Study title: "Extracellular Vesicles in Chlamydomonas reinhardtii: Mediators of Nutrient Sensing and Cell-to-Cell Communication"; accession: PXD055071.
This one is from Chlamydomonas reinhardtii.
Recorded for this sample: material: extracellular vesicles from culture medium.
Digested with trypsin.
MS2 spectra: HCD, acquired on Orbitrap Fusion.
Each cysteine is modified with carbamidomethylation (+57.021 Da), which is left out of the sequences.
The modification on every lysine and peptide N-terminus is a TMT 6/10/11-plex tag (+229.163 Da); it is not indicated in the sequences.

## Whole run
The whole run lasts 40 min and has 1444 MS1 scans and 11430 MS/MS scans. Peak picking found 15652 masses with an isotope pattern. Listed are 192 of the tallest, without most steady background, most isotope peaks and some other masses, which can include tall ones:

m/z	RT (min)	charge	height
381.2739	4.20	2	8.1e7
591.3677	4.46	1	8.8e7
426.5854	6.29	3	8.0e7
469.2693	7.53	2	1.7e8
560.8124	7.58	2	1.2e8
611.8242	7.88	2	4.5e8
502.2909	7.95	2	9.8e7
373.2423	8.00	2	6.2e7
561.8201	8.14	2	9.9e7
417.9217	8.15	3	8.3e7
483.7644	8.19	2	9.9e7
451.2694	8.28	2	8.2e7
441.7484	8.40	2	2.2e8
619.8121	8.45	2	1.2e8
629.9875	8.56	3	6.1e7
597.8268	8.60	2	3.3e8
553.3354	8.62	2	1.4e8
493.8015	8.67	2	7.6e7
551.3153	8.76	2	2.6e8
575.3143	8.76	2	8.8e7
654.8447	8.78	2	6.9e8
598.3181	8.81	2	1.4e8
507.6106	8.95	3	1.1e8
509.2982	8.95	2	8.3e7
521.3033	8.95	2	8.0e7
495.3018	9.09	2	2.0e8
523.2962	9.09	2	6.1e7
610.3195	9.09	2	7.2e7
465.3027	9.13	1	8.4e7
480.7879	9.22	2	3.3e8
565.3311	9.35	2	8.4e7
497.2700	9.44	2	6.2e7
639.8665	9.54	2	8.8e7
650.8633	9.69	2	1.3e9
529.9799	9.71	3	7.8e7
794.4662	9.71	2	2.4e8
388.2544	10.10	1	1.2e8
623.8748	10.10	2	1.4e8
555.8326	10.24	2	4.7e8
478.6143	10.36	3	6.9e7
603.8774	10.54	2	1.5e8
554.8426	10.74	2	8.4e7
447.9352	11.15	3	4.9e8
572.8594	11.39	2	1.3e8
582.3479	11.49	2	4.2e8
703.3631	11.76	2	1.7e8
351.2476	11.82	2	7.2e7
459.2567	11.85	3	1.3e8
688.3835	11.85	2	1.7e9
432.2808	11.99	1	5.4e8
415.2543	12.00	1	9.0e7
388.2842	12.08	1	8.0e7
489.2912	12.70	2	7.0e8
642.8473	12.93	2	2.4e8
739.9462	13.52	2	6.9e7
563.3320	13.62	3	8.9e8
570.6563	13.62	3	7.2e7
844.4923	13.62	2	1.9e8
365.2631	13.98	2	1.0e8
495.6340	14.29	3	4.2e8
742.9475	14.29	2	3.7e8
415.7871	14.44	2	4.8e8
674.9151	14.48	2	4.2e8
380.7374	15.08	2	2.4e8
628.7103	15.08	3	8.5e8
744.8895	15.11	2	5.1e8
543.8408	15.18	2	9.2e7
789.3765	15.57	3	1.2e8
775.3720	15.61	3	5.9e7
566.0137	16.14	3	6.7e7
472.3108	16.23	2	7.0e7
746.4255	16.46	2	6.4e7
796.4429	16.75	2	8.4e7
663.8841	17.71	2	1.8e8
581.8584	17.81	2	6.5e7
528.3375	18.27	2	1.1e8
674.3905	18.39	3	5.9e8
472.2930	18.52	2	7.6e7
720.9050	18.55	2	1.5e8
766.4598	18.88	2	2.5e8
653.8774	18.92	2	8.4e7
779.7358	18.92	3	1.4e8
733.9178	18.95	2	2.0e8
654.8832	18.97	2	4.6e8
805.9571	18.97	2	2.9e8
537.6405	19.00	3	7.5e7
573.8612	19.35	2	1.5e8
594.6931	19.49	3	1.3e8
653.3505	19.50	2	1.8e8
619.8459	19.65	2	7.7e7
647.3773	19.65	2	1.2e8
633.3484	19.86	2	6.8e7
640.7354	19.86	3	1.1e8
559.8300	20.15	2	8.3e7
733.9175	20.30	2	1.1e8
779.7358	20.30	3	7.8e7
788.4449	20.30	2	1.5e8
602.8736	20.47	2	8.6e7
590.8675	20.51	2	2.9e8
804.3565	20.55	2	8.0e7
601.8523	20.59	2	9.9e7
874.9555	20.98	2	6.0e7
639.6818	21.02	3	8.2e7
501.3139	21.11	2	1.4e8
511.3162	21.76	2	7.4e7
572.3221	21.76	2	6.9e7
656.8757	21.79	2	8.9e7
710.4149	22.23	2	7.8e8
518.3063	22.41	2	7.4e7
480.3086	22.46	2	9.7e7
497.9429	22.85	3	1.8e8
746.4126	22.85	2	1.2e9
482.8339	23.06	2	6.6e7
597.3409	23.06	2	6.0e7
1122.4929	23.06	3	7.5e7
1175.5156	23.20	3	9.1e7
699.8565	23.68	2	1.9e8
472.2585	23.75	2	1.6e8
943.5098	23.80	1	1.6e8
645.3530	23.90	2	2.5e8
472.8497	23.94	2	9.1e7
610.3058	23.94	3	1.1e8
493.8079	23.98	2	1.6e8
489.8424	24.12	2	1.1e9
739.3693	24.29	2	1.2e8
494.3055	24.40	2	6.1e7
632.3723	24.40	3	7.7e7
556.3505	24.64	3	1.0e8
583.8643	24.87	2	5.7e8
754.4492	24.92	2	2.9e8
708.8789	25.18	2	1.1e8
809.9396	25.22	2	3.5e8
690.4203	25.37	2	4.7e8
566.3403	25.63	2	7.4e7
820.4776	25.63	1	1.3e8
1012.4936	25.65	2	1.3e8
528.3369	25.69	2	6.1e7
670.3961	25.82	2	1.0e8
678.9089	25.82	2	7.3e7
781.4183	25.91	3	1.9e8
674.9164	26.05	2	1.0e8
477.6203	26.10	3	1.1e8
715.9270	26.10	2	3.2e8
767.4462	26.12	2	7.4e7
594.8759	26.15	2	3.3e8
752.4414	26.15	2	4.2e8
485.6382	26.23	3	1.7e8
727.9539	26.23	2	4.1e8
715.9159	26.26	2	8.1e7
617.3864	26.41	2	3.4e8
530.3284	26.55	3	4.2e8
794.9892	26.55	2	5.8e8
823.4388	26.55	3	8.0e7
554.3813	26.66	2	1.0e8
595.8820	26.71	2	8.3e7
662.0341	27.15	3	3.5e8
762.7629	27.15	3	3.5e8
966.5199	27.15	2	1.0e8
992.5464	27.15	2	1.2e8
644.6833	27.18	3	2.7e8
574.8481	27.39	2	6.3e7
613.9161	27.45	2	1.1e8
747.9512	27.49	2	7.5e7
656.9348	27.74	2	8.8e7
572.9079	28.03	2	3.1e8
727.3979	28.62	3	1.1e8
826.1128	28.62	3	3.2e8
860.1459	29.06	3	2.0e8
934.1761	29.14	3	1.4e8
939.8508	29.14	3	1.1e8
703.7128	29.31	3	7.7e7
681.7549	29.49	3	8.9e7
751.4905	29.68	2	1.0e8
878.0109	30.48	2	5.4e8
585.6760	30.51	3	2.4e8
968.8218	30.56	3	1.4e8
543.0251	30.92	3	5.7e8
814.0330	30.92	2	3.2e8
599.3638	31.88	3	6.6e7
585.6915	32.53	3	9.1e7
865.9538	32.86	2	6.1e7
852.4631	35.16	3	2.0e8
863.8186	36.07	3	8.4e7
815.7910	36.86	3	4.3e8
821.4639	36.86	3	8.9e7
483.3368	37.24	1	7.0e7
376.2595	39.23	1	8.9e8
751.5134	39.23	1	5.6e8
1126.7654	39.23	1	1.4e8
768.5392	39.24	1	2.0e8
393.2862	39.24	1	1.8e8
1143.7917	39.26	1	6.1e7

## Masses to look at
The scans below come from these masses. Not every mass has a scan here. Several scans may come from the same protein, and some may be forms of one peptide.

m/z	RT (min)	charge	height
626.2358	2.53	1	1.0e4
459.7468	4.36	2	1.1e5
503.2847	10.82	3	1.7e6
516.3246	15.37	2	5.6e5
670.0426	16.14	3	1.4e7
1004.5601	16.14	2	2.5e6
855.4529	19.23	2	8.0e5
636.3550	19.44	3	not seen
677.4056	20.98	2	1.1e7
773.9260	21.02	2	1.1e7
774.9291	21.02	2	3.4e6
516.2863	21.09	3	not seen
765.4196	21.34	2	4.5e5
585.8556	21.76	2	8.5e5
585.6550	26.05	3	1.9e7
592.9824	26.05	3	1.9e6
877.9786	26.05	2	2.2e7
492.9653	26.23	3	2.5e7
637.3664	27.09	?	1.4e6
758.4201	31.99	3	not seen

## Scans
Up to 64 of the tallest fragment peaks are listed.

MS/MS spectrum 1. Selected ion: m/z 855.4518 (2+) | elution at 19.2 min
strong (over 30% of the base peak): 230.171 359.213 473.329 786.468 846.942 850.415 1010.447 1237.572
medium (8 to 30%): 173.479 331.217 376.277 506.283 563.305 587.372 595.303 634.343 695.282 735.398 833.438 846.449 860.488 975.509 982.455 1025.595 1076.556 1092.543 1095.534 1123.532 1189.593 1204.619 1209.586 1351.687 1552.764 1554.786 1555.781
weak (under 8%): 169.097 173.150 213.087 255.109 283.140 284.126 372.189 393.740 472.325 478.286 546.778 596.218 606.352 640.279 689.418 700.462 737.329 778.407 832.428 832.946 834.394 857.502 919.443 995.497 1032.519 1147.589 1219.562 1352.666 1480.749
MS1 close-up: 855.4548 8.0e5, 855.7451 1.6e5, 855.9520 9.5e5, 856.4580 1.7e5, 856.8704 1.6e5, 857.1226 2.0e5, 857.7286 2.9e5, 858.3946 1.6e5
Leading candidate: EFGATDCINPK (very strong)
Protein: S-(hydroxymethyl)glutathione dehydrogenase (CHLRE_12g543350v5, A0A2K3D6Q9)
Annotated peaks: 230.171 [tag ion]; 331.217 [a1]; 359.213 [b1]; 376.277 [y1]; 473.329 [y2]; 478.286 [a2]; 506.283 [b2]; 563.305 [b3]; 587.372 [y3]; 634.343 [b4]; 700.462 [y4]; 735.398 [b5]; 846.449 [precursor-H2O++]; 846.942 [precursor-NH3++]; 850.415 [b6]; 860.488 [y5]; 975.509 [y6]; 982.455 [a7]; 1010.447 [b7]; 1076.556 [y7]; 1095.534 [a8]; 1123.532 [b8]; 1147.589 [y8]; 1204.619 [y9]; 1209.586 [a9]; 1219.562 [b9-H2O]; 1237.572 [b9]; 1351.687 [y10]

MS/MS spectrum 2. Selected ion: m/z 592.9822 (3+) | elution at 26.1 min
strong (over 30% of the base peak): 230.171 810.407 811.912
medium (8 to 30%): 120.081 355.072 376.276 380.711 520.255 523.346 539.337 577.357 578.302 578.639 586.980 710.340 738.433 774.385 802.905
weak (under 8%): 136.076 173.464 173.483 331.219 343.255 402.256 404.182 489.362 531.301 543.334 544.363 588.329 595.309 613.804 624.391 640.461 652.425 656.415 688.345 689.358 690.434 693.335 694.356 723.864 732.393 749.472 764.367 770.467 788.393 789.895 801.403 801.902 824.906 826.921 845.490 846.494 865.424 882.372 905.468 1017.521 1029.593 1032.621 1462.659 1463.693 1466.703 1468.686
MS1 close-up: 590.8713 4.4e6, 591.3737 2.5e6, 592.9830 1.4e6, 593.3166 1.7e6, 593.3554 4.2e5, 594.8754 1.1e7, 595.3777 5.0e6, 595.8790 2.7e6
Leading candidate: TAWGSLGDNTFK, carrying a sodium ion in place of a proton (+21.982 Da) at an undetermined site (strong)
Protein: Pherophorin domain-containing protein (CHLRE_12g506750v5, A0A2K3D2V8)
Annotated peaks: 120.081 [Imm-F]; 230.171 [tag ion]; 331.219 [b1]; 376.276 [y1]; 402.256 [b2]; 523.346 [y2]; 586.980 [precursor-H2O+++]; 588.329 [b3]; 595.309 [y9++]; 624.391 [y3]; 688.345 [y10++]; 723.864 [y11++]; 732.393 [b5]; 738.433 [y4]

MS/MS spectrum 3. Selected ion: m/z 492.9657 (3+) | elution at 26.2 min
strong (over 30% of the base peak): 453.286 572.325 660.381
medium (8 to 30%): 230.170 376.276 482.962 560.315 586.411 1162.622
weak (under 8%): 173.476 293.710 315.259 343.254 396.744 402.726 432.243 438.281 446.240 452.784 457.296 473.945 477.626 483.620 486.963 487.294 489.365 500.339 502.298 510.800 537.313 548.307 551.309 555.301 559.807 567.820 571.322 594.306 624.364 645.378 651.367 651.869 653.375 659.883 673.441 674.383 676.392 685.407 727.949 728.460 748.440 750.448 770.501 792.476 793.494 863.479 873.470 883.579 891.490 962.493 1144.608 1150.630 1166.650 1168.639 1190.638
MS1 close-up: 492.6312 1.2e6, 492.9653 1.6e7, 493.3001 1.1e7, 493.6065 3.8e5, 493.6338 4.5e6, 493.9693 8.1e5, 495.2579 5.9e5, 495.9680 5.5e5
Leading candidate: unknown

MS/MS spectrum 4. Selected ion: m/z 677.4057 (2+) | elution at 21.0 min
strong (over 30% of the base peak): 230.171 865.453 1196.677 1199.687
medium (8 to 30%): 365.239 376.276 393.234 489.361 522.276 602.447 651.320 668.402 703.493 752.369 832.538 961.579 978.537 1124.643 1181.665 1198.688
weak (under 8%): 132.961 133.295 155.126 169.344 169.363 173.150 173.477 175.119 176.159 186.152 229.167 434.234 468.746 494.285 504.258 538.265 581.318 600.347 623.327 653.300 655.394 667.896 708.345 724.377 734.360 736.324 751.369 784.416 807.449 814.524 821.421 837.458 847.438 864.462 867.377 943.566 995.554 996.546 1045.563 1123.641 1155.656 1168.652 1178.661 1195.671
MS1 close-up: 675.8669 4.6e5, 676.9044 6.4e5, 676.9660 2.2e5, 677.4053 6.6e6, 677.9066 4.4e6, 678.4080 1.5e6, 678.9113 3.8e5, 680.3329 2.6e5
Leading candidate: YEETILK (very strong)
Protein: 3-oxoacyl-[acyl-carrier-protein] reductase (CHLRE_03g172000v5, Q84X75)
Annotated peaks: 230.171 [tag ion]; 365.239 [a1]; 376.276 [y1]; 393.234 [b1]; 489.361 [y2]; 494.285 [a2]; 522.276 [b2]; 602.447 [y3]; 623.327 [a3]; 651.320 [b3]; 668.402 [precursor-H2O++]; 703.493 [y4]; 724.377 [a4]; 734.360 [b4-H2O]; 752.369 [b4]; 814.524 [y5-H2O]; 832.538 [y5]; 837.458 [a5]; 847.438 [b5-H2O]; 865.453 [b5]; 943.566 [y6-H2O]; 961.579 [y6]; 978.537 [b6]

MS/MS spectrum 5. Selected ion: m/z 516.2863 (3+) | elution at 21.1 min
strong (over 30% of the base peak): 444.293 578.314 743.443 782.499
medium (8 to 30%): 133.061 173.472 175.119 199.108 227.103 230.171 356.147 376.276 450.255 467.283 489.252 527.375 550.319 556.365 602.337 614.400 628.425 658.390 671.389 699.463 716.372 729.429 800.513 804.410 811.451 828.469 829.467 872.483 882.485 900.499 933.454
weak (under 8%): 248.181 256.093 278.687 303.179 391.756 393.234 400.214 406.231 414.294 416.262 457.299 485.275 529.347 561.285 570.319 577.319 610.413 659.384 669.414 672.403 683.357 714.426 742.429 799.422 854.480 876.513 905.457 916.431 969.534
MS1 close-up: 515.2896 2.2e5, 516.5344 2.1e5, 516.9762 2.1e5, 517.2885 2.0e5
Leading candidate: YGQPEEVAGLVR (very strong)
Protein: 3-oxoacyl-[acyl-carrier-protein] reductase (CHLRE_03g172000v5, Q84X75)
Annotated peaks: 175.119 [y1]; 230.171 [tag ion]; 356.147 [internal PEE]; 393.234 [b1]; 444.293 [y4]; 450.255 [b2]; 485.275 [y9++]; 550.319 [a3]; 561.285 [b3-NH3]; 578.314 [b3]; 614.400 [y6]; 743.443 [y7]; 804.410 [b5]; 854.480 [y8-H2O]; 872.483 [y8]; 905.457 [a6]; 916.431 [b6-NH3]; 933.454 [b6]; 969.534 [y9]

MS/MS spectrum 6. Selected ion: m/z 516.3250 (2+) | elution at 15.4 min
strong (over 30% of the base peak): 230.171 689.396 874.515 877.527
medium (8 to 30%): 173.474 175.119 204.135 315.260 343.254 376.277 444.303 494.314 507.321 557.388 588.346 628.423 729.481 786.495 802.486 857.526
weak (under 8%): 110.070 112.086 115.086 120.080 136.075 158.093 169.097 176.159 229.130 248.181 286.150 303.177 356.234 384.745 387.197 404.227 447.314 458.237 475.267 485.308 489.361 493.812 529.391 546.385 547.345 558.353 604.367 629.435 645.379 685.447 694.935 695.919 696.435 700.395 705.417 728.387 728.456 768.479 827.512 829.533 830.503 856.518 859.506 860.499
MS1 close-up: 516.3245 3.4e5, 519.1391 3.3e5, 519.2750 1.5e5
Leading candidate: LTIATGAR (strong)
Protein: Glucosamine/galactosamine-6-phosphate isomerase domain-containing protein (CHLRE_08g370650v5, A0A2K3DH97)
Annotated peaks: 112.086 [Imm-R-NH3]; 158.093 [y1-NH3]; 175.119 [y1]; 229.130 [y2-NH3]; 230.171 [tag ion]; 286.150 [y3-NH3]; 303.177 [y3]; 315.260 [a1]; 343.254 [b1]; 387.197 [y4-NH3]; 404.227 [y4]; 444.303 [b2]; 458.237 [y5-NH3]; 475.267 [y5]; 507.321 [precursor-H2O++]; 529.391 [a3]; 557.388 [b3]; 588.346 [y6]; 628.423 [b4]; 689.396 [y7]; 729.481 [b5]; 768.479 [b6-H2O]; 786.495 [b6]; 829.533 [a7]; 857.526 [b7]

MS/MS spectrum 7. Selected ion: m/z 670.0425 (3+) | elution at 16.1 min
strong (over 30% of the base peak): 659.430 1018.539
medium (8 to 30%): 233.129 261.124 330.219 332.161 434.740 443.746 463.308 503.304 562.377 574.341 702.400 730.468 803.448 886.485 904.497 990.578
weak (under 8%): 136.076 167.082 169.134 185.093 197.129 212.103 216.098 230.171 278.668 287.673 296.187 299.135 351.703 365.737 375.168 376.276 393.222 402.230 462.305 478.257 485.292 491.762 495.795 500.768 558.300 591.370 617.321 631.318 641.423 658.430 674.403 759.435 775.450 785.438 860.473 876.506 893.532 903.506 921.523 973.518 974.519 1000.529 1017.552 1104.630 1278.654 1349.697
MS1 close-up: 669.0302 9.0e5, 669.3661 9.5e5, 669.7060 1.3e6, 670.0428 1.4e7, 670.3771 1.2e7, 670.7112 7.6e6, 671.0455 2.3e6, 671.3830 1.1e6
Leading candidate: TATAQTTNPYAPVSK (very strong)
Protein: Uncharacterized protein (CHLRE_17g705000v5, A8IPQ9)
Annotated peaks: 136.076 [Imm-Y]; 169.134 [internal PV-CO]; 197.129 [internal PV]; 212.103 [internal NP]; 216.098 [internal TN]; 230.171 [tag ion]; 233.129 [internal PY-CO]; 261.124 [internal PY]; 330.219 [y4++]; 332.161 [internal PYA]; 365.737 [y5++]; 375.168 [internal NPY]; 376.276 [y1]; 463.308 [y2]; 485.292 [b3-H2O]; 495.795 [y7++]; 503.304 [b3]; 562.377 [y3]; 574.341 [b4]; 641.423 [y4-H2O]; 659.430 [y4]; 674.403 [a5]; 702.400 [b5]; 730.468 [y5]; 775.450 [a6]; 785.438 [b6-H2O]; 803.448 [b6]; 876.506 [y6-NH3]; 886.485 [b7-H2O]; 893.532 [y6]; 904.497 [b7]; 990.578 [y7]; 1000.529 [b8-H2O]; 1018.539 [b8]; 1104.630 [y8]; 1278.654 [b10]; 1349.697 [b11]

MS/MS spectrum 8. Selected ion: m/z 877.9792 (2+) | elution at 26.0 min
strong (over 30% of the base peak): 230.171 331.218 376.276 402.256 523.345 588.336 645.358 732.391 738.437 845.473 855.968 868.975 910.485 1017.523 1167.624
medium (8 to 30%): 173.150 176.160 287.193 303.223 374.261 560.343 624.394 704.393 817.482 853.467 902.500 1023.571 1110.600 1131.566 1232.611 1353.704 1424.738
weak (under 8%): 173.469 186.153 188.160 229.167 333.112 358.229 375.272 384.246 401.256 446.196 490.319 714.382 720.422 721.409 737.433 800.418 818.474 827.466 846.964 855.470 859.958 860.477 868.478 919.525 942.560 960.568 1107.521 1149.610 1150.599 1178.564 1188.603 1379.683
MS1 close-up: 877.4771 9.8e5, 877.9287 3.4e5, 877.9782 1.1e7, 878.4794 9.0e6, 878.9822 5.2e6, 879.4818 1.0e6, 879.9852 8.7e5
Against scan 2, the neutral mass is about 21.98 Da lighter. Recurring here: that scan's b1, b2, b3, b5, y1, y2, y3 and y4.
Leading candidate: TAWGSLGDNTFK (very strong)
Protein: Pherophorin domain-containing protein (CHLRE_12g506750v5, A0A2K3D2V8)
Annotated peaks: 230.171 [tag ion]; 303.223 [a1]; 331.218 [b1]; 374.261 [a2]; 376.276 [y1]; 384.246 [b2-H2O]; 402.256 [b2]; 523.345 [y2]; 560.343 [a3]; 588.336 [b3]; 624.394 [y3]; 645.358 [b4]; 704.393 [a5]; 714.382 [b5-H2O]; 720.422 [y4-H2O]; 721.409 [y4-NH3]; 732.391 [b5]; 738.437 [y4]; 817.482 [a6]; 827.466 [b6-H2O]; 845.473 [b6]; 853.467 [y5]; 868.975 [precursor-H2O++]; 902.500 [b7]; 910.485 [y6]; 1017.523 [b8]; 1023.571 [y7]; 1110.600 [y8]; 1131.566 [b9]; 1149.610 [y9-H2O]; 1150.599 [y9-NH3]; 1167.624 [y9]; 1232.611 [b10]; 1353.704 [y10]; 1379.683 [b11]; 1424.738 [y11]

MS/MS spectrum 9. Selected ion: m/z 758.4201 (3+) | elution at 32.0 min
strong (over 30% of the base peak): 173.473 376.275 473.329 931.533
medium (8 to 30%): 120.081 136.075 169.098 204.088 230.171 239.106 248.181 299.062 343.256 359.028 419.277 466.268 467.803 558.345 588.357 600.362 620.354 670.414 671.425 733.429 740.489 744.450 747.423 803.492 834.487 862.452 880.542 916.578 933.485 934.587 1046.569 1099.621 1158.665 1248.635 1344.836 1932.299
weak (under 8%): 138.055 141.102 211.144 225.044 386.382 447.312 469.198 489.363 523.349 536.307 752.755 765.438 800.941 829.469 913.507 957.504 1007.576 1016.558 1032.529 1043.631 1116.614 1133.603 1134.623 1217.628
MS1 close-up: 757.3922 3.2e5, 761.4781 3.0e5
Leading candidate: QELFN[Deamidated]ALSDPALGVDPK (very strong)
Protein: Uncharacterized protein (CHLRE_17g705000v5, A8IPQ9)
Annotated peaks: 120.081 [Imm-F]; 230.171 [tag ion]; 376.275 [y1]; 473.329 [y2]; 588.357 [y3]; 600.362 [b3]; 744.450 [y5]; 747.423 [b4]; 752.755 [precursor-NH3+++]; 862.452 [b5]; 933.485 [b6]; 1046.569 [b7]; 1133.603 [b8]; 1248.635 [b9]

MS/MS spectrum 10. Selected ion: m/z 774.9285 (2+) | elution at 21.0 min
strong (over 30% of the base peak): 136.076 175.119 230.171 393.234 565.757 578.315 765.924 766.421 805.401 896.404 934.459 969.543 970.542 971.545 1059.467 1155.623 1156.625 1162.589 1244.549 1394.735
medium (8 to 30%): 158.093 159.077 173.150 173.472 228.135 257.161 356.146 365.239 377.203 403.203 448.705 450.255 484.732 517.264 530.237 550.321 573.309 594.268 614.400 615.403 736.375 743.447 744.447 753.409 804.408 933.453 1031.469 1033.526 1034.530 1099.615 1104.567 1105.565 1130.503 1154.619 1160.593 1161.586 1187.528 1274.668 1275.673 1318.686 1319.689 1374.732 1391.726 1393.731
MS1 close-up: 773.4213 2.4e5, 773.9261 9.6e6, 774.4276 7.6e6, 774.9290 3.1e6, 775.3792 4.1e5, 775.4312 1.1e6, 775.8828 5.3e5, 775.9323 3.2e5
Leading candidate: YGQPEEVAGLVR as its M+2 isotope (very strong)
Protein: 3-oxoacyl-[acyl-carrier-protein] reductase (CHLRE_03g172000v5, Q84X75)
Annotated peaks: 136.076 [Imm-Y]; 158.093 [y1-NH3]; 175.119 [y1]; 228.135 [internal VAG]; 230.171 [tag ion]; 257.161 [y2-NH3]; 356.146 [internal PEE]; 365.239 [a1]; 393.234 [b1]; 450.255 [b2]; 550.321 [a3]; 578.315 [b3]; 614.400 [y6]; 615.403 [y6 isotope]; 743.447 [y7]; 744.447 [y7 isotope]; 804.408 [b5]; 933.453 [b6]; 934.459 [b6 isotope]; 969.543 [y9]; 970.542 [y9 isotope]; 971.545 [y9 2nd isotope]; 1154.619 [y11]; 1155.623 [y11 isotope]; 1156.625 [y11 2nd isotope]

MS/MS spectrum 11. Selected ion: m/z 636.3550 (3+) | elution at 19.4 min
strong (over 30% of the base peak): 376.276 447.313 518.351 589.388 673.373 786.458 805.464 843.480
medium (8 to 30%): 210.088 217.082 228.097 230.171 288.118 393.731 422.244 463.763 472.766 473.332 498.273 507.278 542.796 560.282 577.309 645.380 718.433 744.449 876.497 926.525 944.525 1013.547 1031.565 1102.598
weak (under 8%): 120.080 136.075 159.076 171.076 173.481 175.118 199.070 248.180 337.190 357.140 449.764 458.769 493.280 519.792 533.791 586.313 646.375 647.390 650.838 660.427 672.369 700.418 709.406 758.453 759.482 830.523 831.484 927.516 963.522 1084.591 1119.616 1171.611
Leading candidate: SEGGLLGTSASEAAAK (very strong)
Protein: Uncharacterized protein (CHLRE_16g685277v5, A8JA80)
Annotated peaks: 159.076 [internal GT]; 199.070 [internal SE-H2O]; 217.082 [internal SE]; 230.171 [tag ion]; 288.118 [internal ASE]; 376.276 [y1]; 447.313 [y2]; 518.351 [y3]; 589.388 [y4]; 645.380 [a5]; 673.373 [b5]; 700.418 [y5-H2O]; 718.433 [y5]; 786.458 [b6]; 805.464 [y6]; 843.480 [b7]; 876.497 [y7]; 926.525 [b8-H2O]; 944.525 [b8]; 1013.547 [b9-H2O]; 1031.565 [b9]; 1084.591 [b10-H2O]; 1102.598 [b10]; 1171.611 [b11-H2O]

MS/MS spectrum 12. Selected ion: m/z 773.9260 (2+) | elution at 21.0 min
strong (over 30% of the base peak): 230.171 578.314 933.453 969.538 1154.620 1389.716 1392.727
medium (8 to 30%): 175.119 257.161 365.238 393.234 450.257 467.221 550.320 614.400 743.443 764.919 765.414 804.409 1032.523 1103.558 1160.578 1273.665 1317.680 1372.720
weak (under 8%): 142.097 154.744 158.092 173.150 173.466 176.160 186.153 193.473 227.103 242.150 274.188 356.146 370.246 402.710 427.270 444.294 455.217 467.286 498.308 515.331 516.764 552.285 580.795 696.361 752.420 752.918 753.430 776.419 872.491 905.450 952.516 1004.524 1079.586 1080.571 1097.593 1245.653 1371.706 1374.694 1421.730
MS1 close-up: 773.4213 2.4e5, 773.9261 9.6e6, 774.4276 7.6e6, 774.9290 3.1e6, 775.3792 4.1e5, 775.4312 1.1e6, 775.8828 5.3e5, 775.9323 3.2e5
Same neutral mass as scan 5, at another charge and at about the same time. The peaks in common include scan 5's b5, b6, y1, y4, y6, y7, y8 and y9.
Leading candidate: YGQPEEVAGLVR (very strong)
Protein: 3-oxoacyl-[acyl-carrier-protein] reductase (CHLRE_03g172000v5, Q84X75)
Annotated peaks: 158.092 [y1-NH3]; 175.119 [y1]; 227.103 [internal PE]; 230.171 [tag ion]; 242.150 [internal AGL]; 257.161 [y2-NH3]; 274.188 [y2]; 356.146 [internal PEE]; 365.238 [a1]; 370.246 [y3-NH3]; 393.234 [b1]; 427.270 [y4-NH3]; 444.294 [y4]; 450.257 [b2]; 455.217 [internal PEEV]; 498.308 [y5-NH3]; 515.331 [y5]; 550.320 [a3]; 578.314 [b3]; 614.400 [y6]; 743.443 [y7]; 764.919 [precursor-H2O++]; 765.414 [precursor-NH3++]; 776.419 [a5]; 804.409 [b5]; 872.491 [y8]; 933.453 [b6]; 952.516 [y9-NH3]; 969.538 [y9]; 1004.524 [a7]; 1032.523 [b7]; 1079.586 [y10-H2O]; 1080.571 [y10-NH3]; 1097.593 [y10]; 1103.558 [b8]; 1154.620 [y11]; 1160.578 [b9]; 1273.665 [b10]

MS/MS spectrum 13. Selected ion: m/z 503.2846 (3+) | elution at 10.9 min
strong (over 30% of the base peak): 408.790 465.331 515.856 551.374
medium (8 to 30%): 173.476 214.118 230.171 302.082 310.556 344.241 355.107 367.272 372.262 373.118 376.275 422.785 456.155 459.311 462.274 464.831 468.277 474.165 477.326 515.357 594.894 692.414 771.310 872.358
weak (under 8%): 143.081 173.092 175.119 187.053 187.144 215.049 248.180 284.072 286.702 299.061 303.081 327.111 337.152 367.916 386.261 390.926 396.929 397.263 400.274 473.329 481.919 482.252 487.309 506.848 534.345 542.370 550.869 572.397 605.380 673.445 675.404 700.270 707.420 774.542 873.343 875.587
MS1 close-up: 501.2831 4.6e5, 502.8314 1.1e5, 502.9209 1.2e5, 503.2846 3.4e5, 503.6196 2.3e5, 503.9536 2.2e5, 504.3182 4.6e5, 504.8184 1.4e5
Leading candidate: none found

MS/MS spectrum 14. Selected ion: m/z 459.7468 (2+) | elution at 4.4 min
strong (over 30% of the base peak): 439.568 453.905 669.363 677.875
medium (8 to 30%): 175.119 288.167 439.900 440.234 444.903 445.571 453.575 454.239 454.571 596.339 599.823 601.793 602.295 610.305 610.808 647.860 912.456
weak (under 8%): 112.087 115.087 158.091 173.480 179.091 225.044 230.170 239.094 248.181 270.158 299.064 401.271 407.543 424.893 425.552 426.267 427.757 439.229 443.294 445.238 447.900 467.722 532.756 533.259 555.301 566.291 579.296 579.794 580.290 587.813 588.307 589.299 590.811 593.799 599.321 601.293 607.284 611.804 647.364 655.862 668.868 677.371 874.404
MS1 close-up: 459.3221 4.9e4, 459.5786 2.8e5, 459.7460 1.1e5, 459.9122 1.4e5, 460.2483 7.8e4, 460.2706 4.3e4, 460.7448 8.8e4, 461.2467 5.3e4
Leading candidate: unidentified

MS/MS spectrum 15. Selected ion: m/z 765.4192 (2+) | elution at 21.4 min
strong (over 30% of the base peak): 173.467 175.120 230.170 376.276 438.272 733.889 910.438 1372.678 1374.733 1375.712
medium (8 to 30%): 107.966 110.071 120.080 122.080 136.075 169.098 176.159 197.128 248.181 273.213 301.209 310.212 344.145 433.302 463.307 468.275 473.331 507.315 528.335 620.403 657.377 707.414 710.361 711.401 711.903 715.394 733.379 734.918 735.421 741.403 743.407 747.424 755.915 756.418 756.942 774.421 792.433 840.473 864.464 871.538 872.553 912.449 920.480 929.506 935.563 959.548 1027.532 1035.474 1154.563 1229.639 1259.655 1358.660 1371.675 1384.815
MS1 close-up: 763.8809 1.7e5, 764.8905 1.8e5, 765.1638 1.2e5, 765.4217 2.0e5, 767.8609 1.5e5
Leading candidate: ATTYEDIMK (very strong)
Protein: Glyceraldehyde-3-phosphate dehydrogenase, cytosolic (GAPC, P49644)
Annotated peaks: 136.075 [Imm-Y]; 230.170 [tag ion]; 273.213 [a1]; 301.209 [b1]; 376.276 [y1]; 507.315 [y2]; 620.403 [y3]; 735.421 [y4]; 756.418 [precursor-H2O++]; 864.464 [y5]; 910.438 [b6]; 1027.532 [y6]; 1154.563 [b8]; 1229.639 [y8]

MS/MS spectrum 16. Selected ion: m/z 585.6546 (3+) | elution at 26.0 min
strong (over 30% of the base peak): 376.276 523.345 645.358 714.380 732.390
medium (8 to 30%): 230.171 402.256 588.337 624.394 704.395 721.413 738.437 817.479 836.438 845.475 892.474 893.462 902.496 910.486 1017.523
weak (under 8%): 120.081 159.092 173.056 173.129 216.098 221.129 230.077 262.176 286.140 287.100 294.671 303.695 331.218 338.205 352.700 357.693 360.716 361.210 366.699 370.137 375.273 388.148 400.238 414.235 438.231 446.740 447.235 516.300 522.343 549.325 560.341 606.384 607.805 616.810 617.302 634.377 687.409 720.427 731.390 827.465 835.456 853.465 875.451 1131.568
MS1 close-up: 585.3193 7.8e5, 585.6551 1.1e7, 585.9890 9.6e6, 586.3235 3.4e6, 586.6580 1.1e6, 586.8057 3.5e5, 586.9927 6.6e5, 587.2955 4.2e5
Same neutral mass as scan 8, in a different charge state and at about the same time. Shared peaks include that scan's b8, b9, y1, y2, y3, y4, y5 and y6.
Leading candidate: TAWGSLGDNTFK (very strong)
Protein: Pherophorin domain-containing protein (CHLRE_12g506750v5, A0A2K3D2V8)
Annotated peaks: 120.081 [Imm-F]; 159.092 [Imm-W]; 173.056 [internal GD]; 216.098 [internal NT]; 230.077 [internal DN]; 230.171 [tag ion]; 262.176 [y2++]; 286.140 [internal LGD]; 287.100 [internal GDN]; 303.695 [y3-H2O++]; 331.218 [b1]; 360.716 [y4-H2O++]; 361.210 [y4-NH3++]; 376.276 [y1]; 388.148 [internal GDNT]; 402.256 [b2]; 446.740 [y6-H2O++]; 447.235 [y6-NH3++]; 523.345 [y2]; 560.341 [a3]; 588.337 [b3]; 606.384 [y3-H2O]; 624.394 [y3]; 645.358 [b4]; 704.395 [a5]; 714.380 [b5-H2O]; 720.427 [y4-H2O]; 721.413 [y4-NH3]; 732.390 [b5]; 738.437 [y4]; 817.479 [a6]; 827.465 [b6-H2O]; 835.456 [y5-H2O]; 836.438 [y5-NH3]; 845.475 [b6]; 853.465 [y5]; 892.474 [y6-H2O]; 893.462 [y6-NH3]; 902.496 [b7]; 910.486 [y6]; 1017.523 [b8]; 1131.568 [b9]

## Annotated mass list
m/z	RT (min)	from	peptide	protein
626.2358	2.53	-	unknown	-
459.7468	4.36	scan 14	unknown	-
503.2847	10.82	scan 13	unknown	-
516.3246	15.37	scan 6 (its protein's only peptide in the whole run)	LTIATGAR	Glucosamine/galactosamine-6-phosphate isomerase domain-containing protein (A0A2K3DH97) (rests on one peptide)
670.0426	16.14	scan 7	TATAQTTNPYAPVSK	Uncharacterized protein (A8IPQ9)
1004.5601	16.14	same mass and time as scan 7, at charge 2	TATAQTTNPYAPVSK	Uncharacterized protein (A8IPQ9)
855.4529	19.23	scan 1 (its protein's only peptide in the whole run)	EFGATDCINPK	S-(hydroxymethyl)glutathione dehydrogenase (A0A2K3D6Q9) (rests on one peptide)
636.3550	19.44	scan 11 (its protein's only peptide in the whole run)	SEGGLLGTSASEAAAK	Uncharacterized protein (A8JA80) (rests on one peptide)
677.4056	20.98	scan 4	YEETILK	3-oxoacyl-[acyl-carrier-protein] reductase (Q84X75)
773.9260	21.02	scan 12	YGQPEEVAGLVR	3-oxoacyl-[acyl-carrier-protein] reductase (Q84X75)
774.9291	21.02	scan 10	YGQPEEVAGLVR as its M+2 isotope	3-oxoacyl-[acyl-carrier-protein] reductase (Q84X75)
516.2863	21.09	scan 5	YGQPEEVAGLVR	3-oxoacyl-[acyl-carrier-protein] reductase (Q84X75)
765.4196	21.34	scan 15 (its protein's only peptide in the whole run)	ATTYEDIMK	GAPC (rests on one peptide)
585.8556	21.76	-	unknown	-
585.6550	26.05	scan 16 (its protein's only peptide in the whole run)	TAWGSLGDNTFK	Pherophorin domain-containing protein (A0A2K3D2V8) (rests on one peptide)
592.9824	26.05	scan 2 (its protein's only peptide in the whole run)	TAWGSLGDNTFK, carrying a sodium ion in place of a proton (+21.982 Da) at an undetermined site	Pherophorin domain-containing protein (A0A2K3D2V8) (rests on one peptide)
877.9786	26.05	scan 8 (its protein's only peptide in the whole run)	TAWGSLGDNTFK	Pherophorin domain-containing protein (A0A2K3D2V8) (rests on one peptide)
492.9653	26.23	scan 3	unknown	-
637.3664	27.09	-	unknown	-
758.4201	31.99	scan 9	QELFN[Deamidated]ALSDPALGVDPK	Uncharacterized protein (A8IPQ9)

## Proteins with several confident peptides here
- Scans 4, 5, 10 and 12: 2 peptides of 3-oxoacyl-[acyl-carrier-protein] reductase (CHLRE_03g172000v5, Q84X75). These scans cover residues 274-280 and 287-298 of its 322 residues.
- Scans 7 and 9: 2 peptides of Uncharacterized protein (CHLRE_17g705000v5, A8IPQ9). These scans cover residues 136-150 and 568-584 of its 613 residues.